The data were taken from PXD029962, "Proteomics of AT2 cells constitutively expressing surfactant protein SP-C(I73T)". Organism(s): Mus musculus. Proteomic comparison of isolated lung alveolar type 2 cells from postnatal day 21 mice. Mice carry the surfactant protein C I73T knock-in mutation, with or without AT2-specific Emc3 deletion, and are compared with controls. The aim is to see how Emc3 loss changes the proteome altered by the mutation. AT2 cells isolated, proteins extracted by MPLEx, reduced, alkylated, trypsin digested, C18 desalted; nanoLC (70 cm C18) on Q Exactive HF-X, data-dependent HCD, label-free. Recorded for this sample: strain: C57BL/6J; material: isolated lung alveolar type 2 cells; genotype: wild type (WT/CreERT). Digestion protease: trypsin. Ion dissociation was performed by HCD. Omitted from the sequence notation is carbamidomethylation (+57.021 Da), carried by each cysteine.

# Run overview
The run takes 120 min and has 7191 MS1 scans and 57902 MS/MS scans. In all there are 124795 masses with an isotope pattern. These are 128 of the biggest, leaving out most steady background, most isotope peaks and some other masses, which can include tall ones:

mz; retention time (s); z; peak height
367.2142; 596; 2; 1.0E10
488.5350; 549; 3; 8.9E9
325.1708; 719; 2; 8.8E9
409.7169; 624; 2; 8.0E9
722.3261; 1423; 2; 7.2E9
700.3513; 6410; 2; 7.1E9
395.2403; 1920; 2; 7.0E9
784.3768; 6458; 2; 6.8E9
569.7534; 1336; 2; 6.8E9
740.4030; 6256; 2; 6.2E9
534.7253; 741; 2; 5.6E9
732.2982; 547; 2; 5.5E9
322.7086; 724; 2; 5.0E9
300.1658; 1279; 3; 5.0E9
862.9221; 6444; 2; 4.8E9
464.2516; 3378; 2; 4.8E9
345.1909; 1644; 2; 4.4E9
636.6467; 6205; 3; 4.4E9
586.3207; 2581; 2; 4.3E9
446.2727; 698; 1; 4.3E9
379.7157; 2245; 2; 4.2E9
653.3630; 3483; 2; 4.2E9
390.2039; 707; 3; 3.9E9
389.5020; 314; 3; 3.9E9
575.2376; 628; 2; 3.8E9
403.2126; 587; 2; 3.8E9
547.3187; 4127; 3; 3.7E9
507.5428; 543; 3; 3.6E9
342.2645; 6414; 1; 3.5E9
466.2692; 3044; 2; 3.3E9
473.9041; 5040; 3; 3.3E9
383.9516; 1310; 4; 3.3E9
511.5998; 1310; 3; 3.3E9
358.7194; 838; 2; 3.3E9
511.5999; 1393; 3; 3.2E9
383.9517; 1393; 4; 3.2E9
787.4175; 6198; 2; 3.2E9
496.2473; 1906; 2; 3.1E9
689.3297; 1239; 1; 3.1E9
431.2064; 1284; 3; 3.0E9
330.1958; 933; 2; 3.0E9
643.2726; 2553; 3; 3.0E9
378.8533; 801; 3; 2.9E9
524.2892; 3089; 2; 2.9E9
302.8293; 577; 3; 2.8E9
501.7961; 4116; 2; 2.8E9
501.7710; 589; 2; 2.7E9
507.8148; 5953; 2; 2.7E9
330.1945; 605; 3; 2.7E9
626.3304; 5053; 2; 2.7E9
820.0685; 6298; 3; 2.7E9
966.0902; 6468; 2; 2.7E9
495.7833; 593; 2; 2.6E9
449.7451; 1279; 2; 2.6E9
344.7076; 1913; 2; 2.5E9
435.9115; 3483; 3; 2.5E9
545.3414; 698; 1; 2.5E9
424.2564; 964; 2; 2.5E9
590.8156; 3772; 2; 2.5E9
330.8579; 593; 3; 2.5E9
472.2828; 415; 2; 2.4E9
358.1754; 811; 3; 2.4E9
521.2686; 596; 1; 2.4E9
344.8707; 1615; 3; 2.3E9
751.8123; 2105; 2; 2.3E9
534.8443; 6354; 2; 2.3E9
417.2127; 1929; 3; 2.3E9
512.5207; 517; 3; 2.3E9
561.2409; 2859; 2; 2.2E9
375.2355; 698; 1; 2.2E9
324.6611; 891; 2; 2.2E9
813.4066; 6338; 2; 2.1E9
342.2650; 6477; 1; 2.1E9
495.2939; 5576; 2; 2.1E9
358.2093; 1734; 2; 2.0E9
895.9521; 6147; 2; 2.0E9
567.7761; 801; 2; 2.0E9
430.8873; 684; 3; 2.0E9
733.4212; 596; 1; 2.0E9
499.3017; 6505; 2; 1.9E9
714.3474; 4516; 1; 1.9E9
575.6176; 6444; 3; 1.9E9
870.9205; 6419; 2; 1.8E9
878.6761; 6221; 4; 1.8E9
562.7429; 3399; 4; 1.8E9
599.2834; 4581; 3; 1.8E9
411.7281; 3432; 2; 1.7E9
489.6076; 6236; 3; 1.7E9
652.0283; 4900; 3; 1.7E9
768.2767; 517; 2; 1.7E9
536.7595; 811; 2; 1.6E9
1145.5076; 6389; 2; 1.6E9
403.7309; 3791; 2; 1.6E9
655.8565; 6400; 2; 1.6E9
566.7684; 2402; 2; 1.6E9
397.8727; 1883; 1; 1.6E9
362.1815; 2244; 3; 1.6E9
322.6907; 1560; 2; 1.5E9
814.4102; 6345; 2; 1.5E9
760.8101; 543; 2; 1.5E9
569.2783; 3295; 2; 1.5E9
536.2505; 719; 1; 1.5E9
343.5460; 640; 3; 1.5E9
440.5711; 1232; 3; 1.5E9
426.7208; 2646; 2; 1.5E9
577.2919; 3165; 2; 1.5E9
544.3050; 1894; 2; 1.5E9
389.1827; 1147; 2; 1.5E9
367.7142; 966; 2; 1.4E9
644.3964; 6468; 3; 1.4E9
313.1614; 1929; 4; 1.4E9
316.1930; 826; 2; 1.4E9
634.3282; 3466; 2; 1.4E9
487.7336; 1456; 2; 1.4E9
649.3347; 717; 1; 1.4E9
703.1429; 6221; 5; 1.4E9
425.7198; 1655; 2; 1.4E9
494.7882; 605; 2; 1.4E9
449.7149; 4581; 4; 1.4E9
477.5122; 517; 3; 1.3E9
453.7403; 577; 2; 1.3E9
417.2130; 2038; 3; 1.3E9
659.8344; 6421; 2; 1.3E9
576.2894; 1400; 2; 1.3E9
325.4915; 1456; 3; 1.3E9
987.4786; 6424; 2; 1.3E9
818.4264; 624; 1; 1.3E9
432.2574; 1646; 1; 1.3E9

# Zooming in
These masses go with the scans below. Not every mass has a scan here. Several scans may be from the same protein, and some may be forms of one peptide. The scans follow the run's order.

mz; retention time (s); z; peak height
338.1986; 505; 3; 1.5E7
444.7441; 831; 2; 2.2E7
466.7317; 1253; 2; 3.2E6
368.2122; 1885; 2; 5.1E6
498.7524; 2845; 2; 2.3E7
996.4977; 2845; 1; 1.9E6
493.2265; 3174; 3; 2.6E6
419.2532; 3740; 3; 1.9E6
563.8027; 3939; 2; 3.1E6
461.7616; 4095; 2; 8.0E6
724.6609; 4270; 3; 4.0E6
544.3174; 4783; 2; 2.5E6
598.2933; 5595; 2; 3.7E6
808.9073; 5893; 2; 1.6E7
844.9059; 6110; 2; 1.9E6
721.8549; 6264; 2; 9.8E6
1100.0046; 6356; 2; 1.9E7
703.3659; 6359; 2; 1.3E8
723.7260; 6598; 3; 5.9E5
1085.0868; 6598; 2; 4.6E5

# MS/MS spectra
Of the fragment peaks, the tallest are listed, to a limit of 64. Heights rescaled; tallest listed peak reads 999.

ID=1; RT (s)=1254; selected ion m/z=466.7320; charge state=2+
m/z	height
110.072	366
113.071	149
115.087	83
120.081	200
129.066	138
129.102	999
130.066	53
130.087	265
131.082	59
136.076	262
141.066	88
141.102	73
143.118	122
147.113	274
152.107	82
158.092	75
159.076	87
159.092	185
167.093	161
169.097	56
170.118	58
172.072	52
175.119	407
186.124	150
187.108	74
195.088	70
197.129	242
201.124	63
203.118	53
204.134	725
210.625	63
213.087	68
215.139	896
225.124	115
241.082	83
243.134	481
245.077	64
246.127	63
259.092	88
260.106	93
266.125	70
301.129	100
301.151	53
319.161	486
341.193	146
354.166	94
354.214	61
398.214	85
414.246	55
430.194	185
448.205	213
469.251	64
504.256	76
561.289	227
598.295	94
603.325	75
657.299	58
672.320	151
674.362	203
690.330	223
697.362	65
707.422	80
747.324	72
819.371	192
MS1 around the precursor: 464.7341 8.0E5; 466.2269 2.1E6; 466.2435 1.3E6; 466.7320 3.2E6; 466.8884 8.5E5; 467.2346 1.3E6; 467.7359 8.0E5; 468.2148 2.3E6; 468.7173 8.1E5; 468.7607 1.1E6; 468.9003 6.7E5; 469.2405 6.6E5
Annotation:
- y(1)-H2O, 129.102
- y(1)-NH3, 130.087
- y(1), 147.113
- y(2)-H2O, 186.124
- y(2)-NH3, 187.108
- y(2), 204.134
- a(2), 215.139
- b(2)-H2O, 225.124
- internal EE-H2O, 241.082
- b(2), 243.134
- internal ED, 245.077
- internal EE, 259.092
- y(3)-H2O, 301.151
- y(3), 319.161
- b(3)-H2O, 354.166
- y(4)-H2O, 430.194
- y(4), 448.205
- y(5), 561.289
- y(6)-H2O, 672.320
- y(6), 690.330
- y(7), 819.371
Best hit: LEELEDGK
Match probability: 0.99
Other contenders: -

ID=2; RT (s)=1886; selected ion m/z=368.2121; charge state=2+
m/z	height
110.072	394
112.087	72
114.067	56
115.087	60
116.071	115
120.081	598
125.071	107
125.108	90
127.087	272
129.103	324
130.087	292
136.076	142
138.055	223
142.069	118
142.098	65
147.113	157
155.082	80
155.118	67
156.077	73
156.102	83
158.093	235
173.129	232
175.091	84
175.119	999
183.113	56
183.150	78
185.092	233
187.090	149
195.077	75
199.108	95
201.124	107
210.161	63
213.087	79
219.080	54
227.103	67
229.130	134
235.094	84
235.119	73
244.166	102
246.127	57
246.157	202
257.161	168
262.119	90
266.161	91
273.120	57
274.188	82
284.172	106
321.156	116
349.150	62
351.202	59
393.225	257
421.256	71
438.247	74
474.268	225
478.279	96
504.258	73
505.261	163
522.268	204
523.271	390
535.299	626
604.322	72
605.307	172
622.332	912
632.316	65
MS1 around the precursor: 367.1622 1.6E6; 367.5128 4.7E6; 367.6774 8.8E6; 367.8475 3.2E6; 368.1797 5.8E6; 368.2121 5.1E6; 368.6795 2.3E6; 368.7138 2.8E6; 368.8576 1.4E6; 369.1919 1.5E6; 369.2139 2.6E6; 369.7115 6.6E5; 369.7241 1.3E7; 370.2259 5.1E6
Annotation:
- imm. R-NH3, 112.087
- imm. F, 120.081
- y(1)-NH3, 158.093
- a(2), 173.129
- y(1), 175.119
- b(2)-H2O, 183.113
- b(2), 201.124
- y(2)-NH3, 257.161
- internal GGF, 262.119
- y(2), 274.188
- internal SGGF, 349.150
- y(3), 421.256
- y(4), 478.279
- y(5), 535.299
- y(6)-H2O, 604.322
- y(6)-NH3, 605.307
- y(6), 622.332
Best hit: LSGGFVR
Match probability: 0.99
Other contenders: -

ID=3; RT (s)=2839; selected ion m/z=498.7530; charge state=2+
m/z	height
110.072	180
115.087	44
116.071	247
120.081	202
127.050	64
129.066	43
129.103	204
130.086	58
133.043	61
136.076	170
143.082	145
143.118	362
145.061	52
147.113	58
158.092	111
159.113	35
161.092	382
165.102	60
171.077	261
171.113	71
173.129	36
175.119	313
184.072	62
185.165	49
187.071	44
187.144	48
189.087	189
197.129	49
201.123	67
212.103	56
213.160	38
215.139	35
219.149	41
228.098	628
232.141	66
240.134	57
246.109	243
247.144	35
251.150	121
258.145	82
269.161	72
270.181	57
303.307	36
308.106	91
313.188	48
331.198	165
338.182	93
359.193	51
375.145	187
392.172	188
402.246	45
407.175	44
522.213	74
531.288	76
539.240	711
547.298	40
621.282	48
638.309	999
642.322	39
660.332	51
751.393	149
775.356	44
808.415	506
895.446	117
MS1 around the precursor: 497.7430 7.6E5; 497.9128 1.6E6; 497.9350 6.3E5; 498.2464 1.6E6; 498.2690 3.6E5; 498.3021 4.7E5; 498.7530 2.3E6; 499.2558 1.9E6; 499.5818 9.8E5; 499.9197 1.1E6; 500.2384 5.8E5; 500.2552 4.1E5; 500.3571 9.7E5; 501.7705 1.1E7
Annotation:
- imm. F, 120.081
- internal SG-H2O, 127.050
- imm. C(cam), 133.043
- internal GI-CO, 143.118
- internal SG, 145.061
- y(1)-NH3, 158.092
- a(2), 161.092
- b(2)-H2O, 171.077
- internal GI, 171.113
- y(1), 175.119
- internal IV-CO, 185.165
- b(2), 189.087
- internal IV, 213.160
- internal VF-CO, 219.149
- b(3)-H2O, 228.098
- y(2), 232.141
- internal SGI-H2O, 240.134
- b(3), 246.109
- internal VF, 247.144
- internal SGI, 258.145
- internal GIV, 270.181
- internal FC, 308.106
- a(4), 331.198
- b(4), 359.193
- y(3)-NH3, 375.145
- y(3), 392.172
- internal VFC, 407.175
- y(4)-NH3, 522.213
- y(4), 539.240
- y(5)-NH3, 621.282
- y(5), 638.309
- y(6), 751.393
- y(7), 808.415
- y(8), 895.446
Best hit: TSGIVFCGR
Match probability: 0.99
Other contenders: -

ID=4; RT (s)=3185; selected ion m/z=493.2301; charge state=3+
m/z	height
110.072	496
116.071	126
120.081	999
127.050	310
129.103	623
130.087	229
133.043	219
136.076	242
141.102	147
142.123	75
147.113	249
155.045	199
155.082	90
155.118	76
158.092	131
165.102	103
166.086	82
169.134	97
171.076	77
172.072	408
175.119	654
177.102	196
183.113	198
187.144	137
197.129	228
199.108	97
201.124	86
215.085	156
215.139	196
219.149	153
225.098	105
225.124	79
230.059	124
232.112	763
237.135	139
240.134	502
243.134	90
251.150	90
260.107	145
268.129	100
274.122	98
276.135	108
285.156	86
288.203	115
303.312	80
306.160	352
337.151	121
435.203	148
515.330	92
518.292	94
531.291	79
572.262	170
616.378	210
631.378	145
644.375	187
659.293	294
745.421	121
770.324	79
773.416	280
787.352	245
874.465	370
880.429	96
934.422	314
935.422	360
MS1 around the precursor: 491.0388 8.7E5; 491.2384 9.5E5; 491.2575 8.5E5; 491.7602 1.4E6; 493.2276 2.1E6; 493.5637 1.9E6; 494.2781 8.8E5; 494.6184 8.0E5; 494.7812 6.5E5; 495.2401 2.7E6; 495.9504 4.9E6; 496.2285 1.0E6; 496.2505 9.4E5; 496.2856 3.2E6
Annotation:
- imm. H, 110.072
- imm. F, 120.081
- imm. C(cam), 133.043
- b(2)-NH3, 155.045
- y(1)-NH3, 158.092
- b(2), 172.072
- y(1), 175.119
- b(3)-NH3, 268.129
- b(3), 285.156
- y(2), 306.160
- y(3), 435.203
- y(4), 572.262
- y(5), 659.293
- y(6)-NH3, 770.324
- y(6), 787.352
- y(7), 934.422
- y(7) M+1, 935.422
Best hit: GNICVFQSHEMR
Match probability: 0.99
Other contenders: -

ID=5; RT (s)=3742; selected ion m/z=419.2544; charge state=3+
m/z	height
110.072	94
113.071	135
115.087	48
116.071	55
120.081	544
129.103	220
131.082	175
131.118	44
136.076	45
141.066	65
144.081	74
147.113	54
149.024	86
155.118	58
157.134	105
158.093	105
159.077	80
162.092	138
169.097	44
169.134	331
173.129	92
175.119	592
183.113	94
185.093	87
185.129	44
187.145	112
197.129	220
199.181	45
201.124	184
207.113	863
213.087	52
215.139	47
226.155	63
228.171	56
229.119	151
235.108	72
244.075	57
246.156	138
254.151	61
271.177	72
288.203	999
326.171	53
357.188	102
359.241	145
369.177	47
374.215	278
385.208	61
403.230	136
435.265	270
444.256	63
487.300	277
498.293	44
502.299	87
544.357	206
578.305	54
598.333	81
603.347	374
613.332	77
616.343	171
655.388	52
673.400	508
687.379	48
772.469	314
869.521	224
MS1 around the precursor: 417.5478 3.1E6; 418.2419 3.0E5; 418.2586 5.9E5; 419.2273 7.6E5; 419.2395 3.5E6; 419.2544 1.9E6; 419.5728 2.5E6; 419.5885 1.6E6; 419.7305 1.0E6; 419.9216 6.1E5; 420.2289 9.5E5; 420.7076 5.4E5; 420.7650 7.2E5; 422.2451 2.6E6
Annotation:
- b(3)-H2O(2+), 155.118
- y(1)-NH3, 158.093
- y(1), 175.119
- b(2), 228.171
- y(2), 246.156
- y(3)-NH3, 357.188
- y(3), 374.215
- y(4), 487.300
- y(5)-H2O, 598.333
- y(5), 616.343
- y(6), 687.379
Best hit: VKVELAELQAR
Match probability: 0.90
Other contenders: -

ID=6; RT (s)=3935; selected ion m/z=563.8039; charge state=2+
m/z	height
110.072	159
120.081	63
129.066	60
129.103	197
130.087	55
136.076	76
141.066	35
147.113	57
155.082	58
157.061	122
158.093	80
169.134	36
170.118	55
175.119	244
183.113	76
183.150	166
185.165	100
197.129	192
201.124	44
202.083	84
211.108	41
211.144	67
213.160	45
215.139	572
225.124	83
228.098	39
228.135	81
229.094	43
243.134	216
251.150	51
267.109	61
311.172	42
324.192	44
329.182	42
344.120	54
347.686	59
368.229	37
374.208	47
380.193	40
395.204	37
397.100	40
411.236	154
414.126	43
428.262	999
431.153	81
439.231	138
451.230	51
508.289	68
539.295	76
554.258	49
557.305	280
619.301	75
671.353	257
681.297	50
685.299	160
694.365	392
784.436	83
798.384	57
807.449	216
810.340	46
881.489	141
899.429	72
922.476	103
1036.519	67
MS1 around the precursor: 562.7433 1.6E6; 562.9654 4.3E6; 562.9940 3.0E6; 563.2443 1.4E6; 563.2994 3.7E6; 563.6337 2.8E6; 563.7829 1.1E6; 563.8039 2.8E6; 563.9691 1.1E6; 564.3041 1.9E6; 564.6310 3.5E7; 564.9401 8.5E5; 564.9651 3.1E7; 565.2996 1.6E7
Annotation:
- imm. Y, 136.076
- b(2)-H2O, 157.061
- y(1)-NH3, 158.093
- y(1), 175.119
- b(3)-H2O, 228.098
- y(3), 395.204
- y(4), 508.289
- y(5), 671.353
- y(6), 784.436
- y(7), 881.489
Best hit: SSAPIYLYGR
Match probability: 0.90
Other contenders: -

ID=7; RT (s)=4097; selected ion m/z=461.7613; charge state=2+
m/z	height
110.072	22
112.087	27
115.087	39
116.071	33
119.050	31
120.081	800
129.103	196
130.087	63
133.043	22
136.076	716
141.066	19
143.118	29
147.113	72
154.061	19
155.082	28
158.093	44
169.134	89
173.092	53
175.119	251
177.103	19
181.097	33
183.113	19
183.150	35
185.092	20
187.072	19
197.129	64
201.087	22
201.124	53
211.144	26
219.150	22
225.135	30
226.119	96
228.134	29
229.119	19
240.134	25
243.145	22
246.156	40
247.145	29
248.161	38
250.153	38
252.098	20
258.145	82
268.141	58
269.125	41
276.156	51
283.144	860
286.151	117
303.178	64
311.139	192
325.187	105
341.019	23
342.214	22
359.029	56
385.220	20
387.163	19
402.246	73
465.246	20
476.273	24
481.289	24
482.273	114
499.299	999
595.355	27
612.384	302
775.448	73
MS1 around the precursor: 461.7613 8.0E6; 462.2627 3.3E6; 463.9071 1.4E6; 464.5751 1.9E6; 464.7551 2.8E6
Annotation:
- imm. R-NH3, 112.087
- imm. F, 120.081
- imm. Y, 136.076
- y(1)-NH3, 158.093
- internal PV-CO, 169.134
- y(1), 175.119
- internal IP-CO, 183.150
- internal PV, 197.129
- internal IP, 211.144
- internal VQ, 228.134
- y(4)(2+), 250.153
- a(2), 283.144
- y(2)-NH3, 286.151
- y(2), 303.178
- b(2), 311.139
- internal PVQ, 325.187
- y(3)-NH3, 385.220
- y(3), 402.246
- y(4)-H2O, 481.289
- y(4)-NH3, 482.273
- y(4), 499.299
- y(5)-NH3, 595.355
- y(5), 612.384
- y(6), 775.448
Best hit: FYIPVQR
Match probability: 0.99
Other contenders: -

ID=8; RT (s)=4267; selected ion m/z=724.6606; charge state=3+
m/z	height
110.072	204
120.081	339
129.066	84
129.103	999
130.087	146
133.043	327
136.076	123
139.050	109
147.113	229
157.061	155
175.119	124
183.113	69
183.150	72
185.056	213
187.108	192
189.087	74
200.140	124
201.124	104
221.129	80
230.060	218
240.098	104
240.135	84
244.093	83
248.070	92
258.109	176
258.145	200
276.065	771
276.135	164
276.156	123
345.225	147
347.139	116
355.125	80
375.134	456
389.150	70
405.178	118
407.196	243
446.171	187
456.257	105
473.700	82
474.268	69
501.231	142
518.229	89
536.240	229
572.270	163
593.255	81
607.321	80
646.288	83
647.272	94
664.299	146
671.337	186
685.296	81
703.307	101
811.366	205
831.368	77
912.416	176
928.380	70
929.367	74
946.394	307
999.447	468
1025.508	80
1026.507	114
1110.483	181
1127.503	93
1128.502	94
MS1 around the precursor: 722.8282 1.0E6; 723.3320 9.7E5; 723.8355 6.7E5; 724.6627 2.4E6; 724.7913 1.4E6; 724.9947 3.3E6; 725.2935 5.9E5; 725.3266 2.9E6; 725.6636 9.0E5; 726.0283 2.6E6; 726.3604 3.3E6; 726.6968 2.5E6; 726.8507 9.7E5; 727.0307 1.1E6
Annotation:
- imm. F, 120.081
- y(1)-H2O, 129.103
- y(1)-NH3, 130.087
- a(1), 133.043
- y(1), 147.113
- internal ST, 189.087
- internal AK, 200.140
- internal EQ-H2O, 240.098
- internal QD, 244.093
- a(2), 248.070
- internal EQ, 258.109
- y(2)-H2O, 258.145
- b(2), 276.065
- internal FQ, 276.135
- y(2), 276.156
- a(3), 347.139
- b(3), 375.134
- internal QEM, 389.150
- internal FQE, 405.178
- y(3), 407.196
- b(4), 446.171
- b(8)(2+), 473.700
- internal KEQD, 501.231
- y(4)-H2O, 518.229
- y(4), 536.240
- y(5)-H2O, 646.288
- y(5)-NH3, 647.272
- y(5), 664.299
- b(6)-H2O, 685.296
- b(6), 703.307
- y(6), 811.366
- b(7), 831.368
- y(7), 912.416
- b(8)-H2O, 928.380
- b(8)-NH3, 929.367
- b(8), 946.394
- y(8), 999.447
- y(9)-NH3, 1110.483
- y(9), 1127.503
- y(9) M+1, 1128.502
Best hit: CDVAKEQDVQSTFQEMEK
Match probability: 0.99
Other contenders: -

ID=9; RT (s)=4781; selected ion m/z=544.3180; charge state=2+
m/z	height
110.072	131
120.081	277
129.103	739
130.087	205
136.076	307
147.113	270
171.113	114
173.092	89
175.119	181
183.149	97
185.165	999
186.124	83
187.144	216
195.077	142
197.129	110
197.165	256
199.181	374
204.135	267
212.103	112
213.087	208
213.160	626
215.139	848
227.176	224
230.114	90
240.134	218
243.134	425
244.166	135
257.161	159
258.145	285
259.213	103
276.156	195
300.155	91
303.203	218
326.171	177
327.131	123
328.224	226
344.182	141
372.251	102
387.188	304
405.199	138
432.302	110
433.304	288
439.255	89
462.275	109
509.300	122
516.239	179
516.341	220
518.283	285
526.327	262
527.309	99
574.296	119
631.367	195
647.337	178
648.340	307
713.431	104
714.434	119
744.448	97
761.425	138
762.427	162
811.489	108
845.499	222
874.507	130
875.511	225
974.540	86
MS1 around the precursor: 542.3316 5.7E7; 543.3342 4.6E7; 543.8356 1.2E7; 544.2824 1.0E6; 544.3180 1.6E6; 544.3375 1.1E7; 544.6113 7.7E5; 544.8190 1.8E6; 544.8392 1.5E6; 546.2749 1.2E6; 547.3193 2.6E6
Annotation:
- y(1)-H2O, 129.103
- y(1)-NH3, 130.087
- y(1), 147.113
- a(2), 215.139
- b(2), 243.134
- y(2)-H2O, 258.145
- y(2), 276.156
- b(3)-H2O, 326.171
- internal TLL, 328.224
- b(3), 344.182
- y(3)-H2O, 387.188
- y(3), 405.199
- b(4)-H2O, 439.255
- y(4), 518.283
- y(5), 631.367
- y(6), 744.448
- y(7), 845.499
- y(8), 974.540
Best hit: IETLLLEEK
Match probability: 0.99
Other contenders: -

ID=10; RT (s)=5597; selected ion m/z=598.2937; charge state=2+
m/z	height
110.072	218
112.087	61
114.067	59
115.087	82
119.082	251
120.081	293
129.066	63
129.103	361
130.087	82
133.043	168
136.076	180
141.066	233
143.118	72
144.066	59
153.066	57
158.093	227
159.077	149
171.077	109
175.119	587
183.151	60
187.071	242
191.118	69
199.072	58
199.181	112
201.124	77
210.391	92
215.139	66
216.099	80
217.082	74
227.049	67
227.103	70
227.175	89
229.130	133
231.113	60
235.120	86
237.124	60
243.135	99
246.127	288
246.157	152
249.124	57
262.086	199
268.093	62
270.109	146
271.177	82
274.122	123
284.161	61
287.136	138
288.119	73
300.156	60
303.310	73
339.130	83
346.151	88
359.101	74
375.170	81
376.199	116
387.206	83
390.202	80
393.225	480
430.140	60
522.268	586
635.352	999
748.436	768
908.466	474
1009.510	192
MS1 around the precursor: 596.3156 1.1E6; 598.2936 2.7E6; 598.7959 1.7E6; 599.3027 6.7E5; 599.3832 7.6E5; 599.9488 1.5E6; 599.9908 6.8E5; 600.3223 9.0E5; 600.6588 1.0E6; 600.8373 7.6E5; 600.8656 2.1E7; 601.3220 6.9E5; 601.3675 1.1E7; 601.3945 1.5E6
Annotation:
- imm. R-NH3, 112.087
- imm. F, 120.081
- imm. C(cam), 133.043
- y(1)-NH3, 158.093
- a(2), 159.077
- y(1), 175.119
- b(2), 187.071
- internal DT-H2O, 199.072
- internal LL-CO, 199.181
- internal LE-CO, 215.139
- internal DT, 217.082
- internal LL, 227.175
- y(2)-NH3, 229.130
- internal LE, 243.135
- internal CL-CO, 246.127
- y(2), 246.157
- internal TC, 262.086
- b(3)-H2O, 270.109
- internal CL, 274.122
- b(3), 288.119
- internal TCL, 375.170
- y(3)-NH3, 376.199
- internal CLL, 387.206
- internal LEF, 390.202
- y(3), 393.225
- b(4)-H2O, 430.140
- y(4), 522.268
- y(5), 635.352
- y(6), 748.436
- y(7), 908.466
- y(8), 1009.510
Best hit: ADTCLLEFAR
Match probability: 0.99
Other contenders: -

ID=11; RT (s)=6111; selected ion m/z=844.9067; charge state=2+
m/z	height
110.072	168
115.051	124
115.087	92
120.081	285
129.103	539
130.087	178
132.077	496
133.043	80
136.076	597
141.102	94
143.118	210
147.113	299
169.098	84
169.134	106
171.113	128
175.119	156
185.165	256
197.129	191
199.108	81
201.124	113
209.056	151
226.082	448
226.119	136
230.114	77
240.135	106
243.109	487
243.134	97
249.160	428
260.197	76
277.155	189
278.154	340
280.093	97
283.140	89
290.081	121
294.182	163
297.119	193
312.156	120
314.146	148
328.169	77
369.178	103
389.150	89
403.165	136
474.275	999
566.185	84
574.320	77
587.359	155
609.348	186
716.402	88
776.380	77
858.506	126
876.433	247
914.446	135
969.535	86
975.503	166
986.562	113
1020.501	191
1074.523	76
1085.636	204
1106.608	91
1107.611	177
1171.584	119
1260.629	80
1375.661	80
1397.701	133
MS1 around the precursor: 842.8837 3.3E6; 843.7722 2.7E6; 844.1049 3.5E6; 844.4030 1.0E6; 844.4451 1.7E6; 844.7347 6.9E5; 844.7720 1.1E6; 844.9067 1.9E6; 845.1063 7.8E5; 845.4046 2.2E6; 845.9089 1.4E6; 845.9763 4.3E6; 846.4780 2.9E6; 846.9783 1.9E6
Annotation:
- y(1)-H2O, 129.103
- y(1)-NH3, 130.087
- imm. C(cam), 133.043
- y(1), 147.113
- b(2)-NH3, 226.082
- b(2), 243.109
- y(2), 278.154
- b(3)-NH3, 297.119
- b(3), 314.146
- internal PVM, 328.169
- internal VCE, 389.150
- internal CEL, 403.165
- y(4), 474.275
- y(5), 587.359
- y(6), 716.402
- y(7), 876.433
- y(8), 975.503
- y(11), 1260.629
- y(12), 1375.661
Best hit: NQADGDIVCELPVMK
Match probability: 0.99
Other contenders: -

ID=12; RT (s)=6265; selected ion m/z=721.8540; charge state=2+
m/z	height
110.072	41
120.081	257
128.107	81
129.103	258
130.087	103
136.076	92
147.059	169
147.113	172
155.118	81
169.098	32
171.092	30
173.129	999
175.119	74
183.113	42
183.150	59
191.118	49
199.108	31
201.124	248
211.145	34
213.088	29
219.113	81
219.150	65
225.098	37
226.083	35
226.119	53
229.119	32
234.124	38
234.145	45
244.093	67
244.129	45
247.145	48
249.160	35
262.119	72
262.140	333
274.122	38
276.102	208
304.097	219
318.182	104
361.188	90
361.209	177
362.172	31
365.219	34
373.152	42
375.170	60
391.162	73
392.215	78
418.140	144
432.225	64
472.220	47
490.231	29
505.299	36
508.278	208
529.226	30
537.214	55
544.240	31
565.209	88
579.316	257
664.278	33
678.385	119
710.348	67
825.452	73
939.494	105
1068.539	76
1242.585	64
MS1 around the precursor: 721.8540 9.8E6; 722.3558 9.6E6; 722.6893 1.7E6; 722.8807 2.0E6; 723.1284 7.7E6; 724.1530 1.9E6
Annotation: none made
Best hit: no reliable match

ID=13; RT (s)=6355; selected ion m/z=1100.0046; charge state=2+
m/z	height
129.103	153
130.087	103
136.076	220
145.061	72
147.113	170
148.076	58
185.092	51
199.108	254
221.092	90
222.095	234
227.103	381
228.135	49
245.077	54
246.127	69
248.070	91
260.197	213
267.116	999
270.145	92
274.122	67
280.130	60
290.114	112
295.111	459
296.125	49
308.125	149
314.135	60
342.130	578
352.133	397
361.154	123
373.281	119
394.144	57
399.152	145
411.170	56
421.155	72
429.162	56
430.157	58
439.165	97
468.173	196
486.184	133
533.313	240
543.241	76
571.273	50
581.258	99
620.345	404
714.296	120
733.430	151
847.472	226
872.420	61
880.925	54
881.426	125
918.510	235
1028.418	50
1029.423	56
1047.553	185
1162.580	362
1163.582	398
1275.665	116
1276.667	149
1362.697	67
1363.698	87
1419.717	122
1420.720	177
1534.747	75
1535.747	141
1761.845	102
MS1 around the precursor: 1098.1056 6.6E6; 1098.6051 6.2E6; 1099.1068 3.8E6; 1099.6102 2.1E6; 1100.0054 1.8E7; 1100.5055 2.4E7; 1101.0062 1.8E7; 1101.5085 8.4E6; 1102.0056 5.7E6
Annotation:
- y(1)-H2O, 129.103
- y(1)-NH3, 130.087
- imm. Y, 136.076
- internal GS, 145.061
- y(1), 147.113
- internal SP, 185.092
- internal PE-CO, 199.108
- internal YG, 221.092
- internal PE, 227.103
- internal NL, 228.135
- internal ED, 245.077
- internal CI-CO, 246.127
- internal SC, 248.070
- y(2), 260.197
- a(2), 267.116
- internal CI, 274.122
- internal YGS-H2O, 290.114
- b(2), 295.111
- internal SPE-H2O, 296.125
- internal YGS, 308.125
- internal SPE, 314.135
- internal PED, 342.130
- b(3), 352.133
- internal LSC, 361.154
- y(3), 373.281
- internal PEDG, 399.152
- a(4), 411.170
- b(4)-H2O, 421.155
- internal SPED, 429.162
- internal DEAN, 430.157
- b(4), 439.165
- internal PEDGS, 486.184
- y(4), 533.313
- y(5), 620.345
- y(6), 733.430
- y(7), 847.472
- y(16)(2+), 880.925
- y(8), 918.510
- y(9), 1047.553
- y(10), 1162.580
- y(10) M+1, 1163.582
- y(11), 1275.665
- y(11) M+1, 1276.667
- y(12), 1362.697
- y(12) M+1, 1363.698
- y(13), 1419.717
- y(13) M+1, 1420.720
- y(14), 1534.747
Best hit: MYGSPEDGSIDEANLSCILK
Match probability: 0.99
Other contenders: -

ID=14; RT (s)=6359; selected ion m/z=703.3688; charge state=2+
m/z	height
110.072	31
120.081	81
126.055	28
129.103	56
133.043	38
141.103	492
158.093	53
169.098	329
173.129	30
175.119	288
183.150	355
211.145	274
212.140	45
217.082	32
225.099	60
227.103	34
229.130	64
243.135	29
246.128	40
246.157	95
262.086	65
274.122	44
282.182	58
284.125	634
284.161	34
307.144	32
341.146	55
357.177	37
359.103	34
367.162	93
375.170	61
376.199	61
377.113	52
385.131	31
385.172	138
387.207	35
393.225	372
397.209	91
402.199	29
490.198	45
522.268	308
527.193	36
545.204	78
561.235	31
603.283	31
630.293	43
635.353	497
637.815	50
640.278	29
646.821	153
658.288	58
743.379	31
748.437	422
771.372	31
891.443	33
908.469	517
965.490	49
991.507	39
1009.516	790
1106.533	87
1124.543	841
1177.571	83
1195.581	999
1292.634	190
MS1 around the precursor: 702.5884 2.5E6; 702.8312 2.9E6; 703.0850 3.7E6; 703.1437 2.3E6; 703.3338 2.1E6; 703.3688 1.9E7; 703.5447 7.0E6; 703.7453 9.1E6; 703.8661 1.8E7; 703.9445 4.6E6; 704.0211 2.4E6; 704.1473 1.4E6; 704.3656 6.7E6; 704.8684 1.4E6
Against scan 10, the neutral mass is about 210.15 Da heavier. Recurring here: that scan's y(1), y(2), y(3), y(4), y(5), y(6), y(7) and y(8).
Annotation:
- imm. F, 120.081
- imm. C(cam), 133.043
- internal PA-CO, 141.103
- y(1)-NH3, 158.093
- internal PA, 169.098
- y(1), 175.119
- a(2), 183.150
- b(2), 211.145
- internal DT, 217.082
- y(2)-NH3, 229.130
- internal LE, 243.135
- internal CL-CO, 246.128
- y(2), 246.157
- internal TC, 262.086
- internal CL, 274.122
- b(3), 282.182
- internal PAD, 284.125
- internal DTC-H2O, 359.103
- internal TCL, 375.170
- y(3)-NH3, 376.199
- internal DTC, 377.113
- internal PADT, 385.172
- internal CLL, 387.207
- y(3), 393.225
- b(4), 397.209
- internal DTCL, 490.198
- y(4), 522.268
- internal PADTC, 545.204
- a(6), 630.293
- y(5), 635.353
- y(11)-H2O(2+), 637.815
- b(6)-H2O, 640.278
- y(11)(2+), 646.821
- b(6), 658.288
- a(7), 743.379
- y(6), 748.437
- b(7), 771.372
- y(7)-NH3, 891.443
- y(7), 908.469
- y(8)-H2O, 991.507
- y(8), 1009.516
- y(9)-H2O, 1106.533
- y(9), 1124.543
- y(10)-H2O, 1177.571
- y(10), 1195.581
- y(11), 1292.634
Best hit: LPADTCLLEFAR
Match probability: 0.90
Other contenders: -

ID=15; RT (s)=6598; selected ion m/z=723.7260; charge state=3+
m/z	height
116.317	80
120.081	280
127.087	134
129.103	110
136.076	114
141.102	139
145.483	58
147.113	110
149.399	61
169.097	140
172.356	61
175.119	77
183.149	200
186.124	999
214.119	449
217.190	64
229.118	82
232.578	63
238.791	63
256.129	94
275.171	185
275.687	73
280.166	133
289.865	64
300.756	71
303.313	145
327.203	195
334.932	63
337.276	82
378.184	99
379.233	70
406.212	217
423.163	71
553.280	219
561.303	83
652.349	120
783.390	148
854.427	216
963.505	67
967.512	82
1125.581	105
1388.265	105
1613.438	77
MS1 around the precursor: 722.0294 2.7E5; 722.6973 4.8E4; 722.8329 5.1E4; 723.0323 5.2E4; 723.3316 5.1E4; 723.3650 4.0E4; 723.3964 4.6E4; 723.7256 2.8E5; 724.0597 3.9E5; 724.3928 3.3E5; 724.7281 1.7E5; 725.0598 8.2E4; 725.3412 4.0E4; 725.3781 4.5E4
Annotation:
- imm. F, 120.081
- y(1)-H2O, 129.103
- y(1), 147.113
- a(2), 186.124
- b(2), 214.119
- y(3), 275.171
- b(3), 327.203
- internal MVF, 378.184
- y(4), 406.212
- y(5), 553.280
- b(5), 561.303
- y(6), 652.349
- y(7), 783.390
- y(8), 854.427
- y(9), 967.512
- y(11), 1125.581
Best hit: NVLFSPISVSSALAMVFMGAK
Match probability: 0.90
Other contenders: -

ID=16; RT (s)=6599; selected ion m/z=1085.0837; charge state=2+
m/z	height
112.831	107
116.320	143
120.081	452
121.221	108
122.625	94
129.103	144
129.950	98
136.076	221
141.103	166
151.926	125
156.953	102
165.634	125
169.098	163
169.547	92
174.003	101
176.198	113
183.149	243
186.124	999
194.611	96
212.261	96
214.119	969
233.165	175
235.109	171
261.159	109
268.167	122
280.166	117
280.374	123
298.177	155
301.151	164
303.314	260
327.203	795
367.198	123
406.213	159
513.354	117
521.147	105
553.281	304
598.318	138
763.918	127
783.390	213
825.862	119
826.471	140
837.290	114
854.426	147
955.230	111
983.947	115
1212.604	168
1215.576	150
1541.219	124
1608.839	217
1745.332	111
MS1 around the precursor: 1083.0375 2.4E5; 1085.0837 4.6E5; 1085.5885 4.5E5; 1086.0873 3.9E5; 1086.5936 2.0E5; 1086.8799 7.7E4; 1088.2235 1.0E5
The same neutral mass as scan 15, in a different charge state and at about the same time. Shared peaks include that scan's b(2), b(3), y(4), y(5), y(7) and y(8).
Annotation:
- imm. F, 120.081
- y(1)-H2O, 129.103
- a(2), 186.124
- b(2), 214.119
- internal LF-CO, 233.165
- internal FS, 235.109
- internal LF, 261.159
- internal SPI-H2O, 280.166
- internal SPI, 298.177
- b(3), 327.203
- y(4), 406.213
- y(5), 553.281
- y(7), 783.390
- y(8), 854.426
- y(12), 1212.604
- y(16), 1608.839
Best hit: NVLFSPISVSSALAMVFMGAK
Match probability: 0.90
Other contenders: -

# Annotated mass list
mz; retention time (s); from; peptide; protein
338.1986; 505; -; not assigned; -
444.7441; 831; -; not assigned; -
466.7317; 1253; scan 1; LEELEDGK; Rp1
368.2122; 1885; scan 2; LSGGFVR; Rp1
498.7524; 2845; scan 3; TSGIVFCGR; Serpinb6b
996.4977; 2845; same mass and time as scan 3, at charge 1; TSGIVFCGR; Serpinb6b
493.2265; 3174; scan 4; GNICVFQSHEMR; Rp1
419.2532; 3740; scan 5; VKVELAELQAR; Cep131
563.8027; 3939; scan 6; SSAPIYLYGR; Rp1
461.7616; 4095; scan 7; FYIPVQR; Rp1
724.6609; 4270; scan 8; CDVAKEQDVQSTFQEMEK; Cbr4
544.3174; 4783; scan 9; IETLLLEEK; Rp1
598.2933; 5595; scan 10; ADTCLLEFAR; Lpcat1
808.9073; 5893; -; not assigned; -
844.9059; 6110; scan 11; NQADGDIVCELPVMK; Rp1
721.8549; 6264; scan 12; not assigned; -
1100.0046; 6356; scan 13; MYGSPEDGSIDEANLSCILK; Lpcat1
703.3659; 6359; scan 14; LPADTCLLEFAR; Lpcat1
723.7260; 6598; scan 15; NVLFSPISVSSALAMVFMGAK; Serpinb6b
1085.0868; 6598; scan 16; NVLFSPISVSSALAMVFMGAK; Serpinb6b

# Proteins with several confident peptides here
- Scans 1, 2, 4, 6, 7, 9 and 11: 7 peptides of Oxygen-regulated protein 1 (Rp1, A0A140LHJ6). These scans cover residues 104-111, 307-316, 371-377, 562-568, 595-606, 850-858 and 960-974 of its 1371 residues.
- Scans 3, 15 and 16: 2 peptides of NK13 (Serpinb6b, O08804). These scans cover residues 26-46 and 365-373 of its 377 residues.
- Scans 10, 13 and 14: 3 peptides of Lysophosphatidylcholine acyltransferase 1 (Lpcat1, Q3TFD2). These scans cover residues 325-336 and 427-446 of its 534 residues.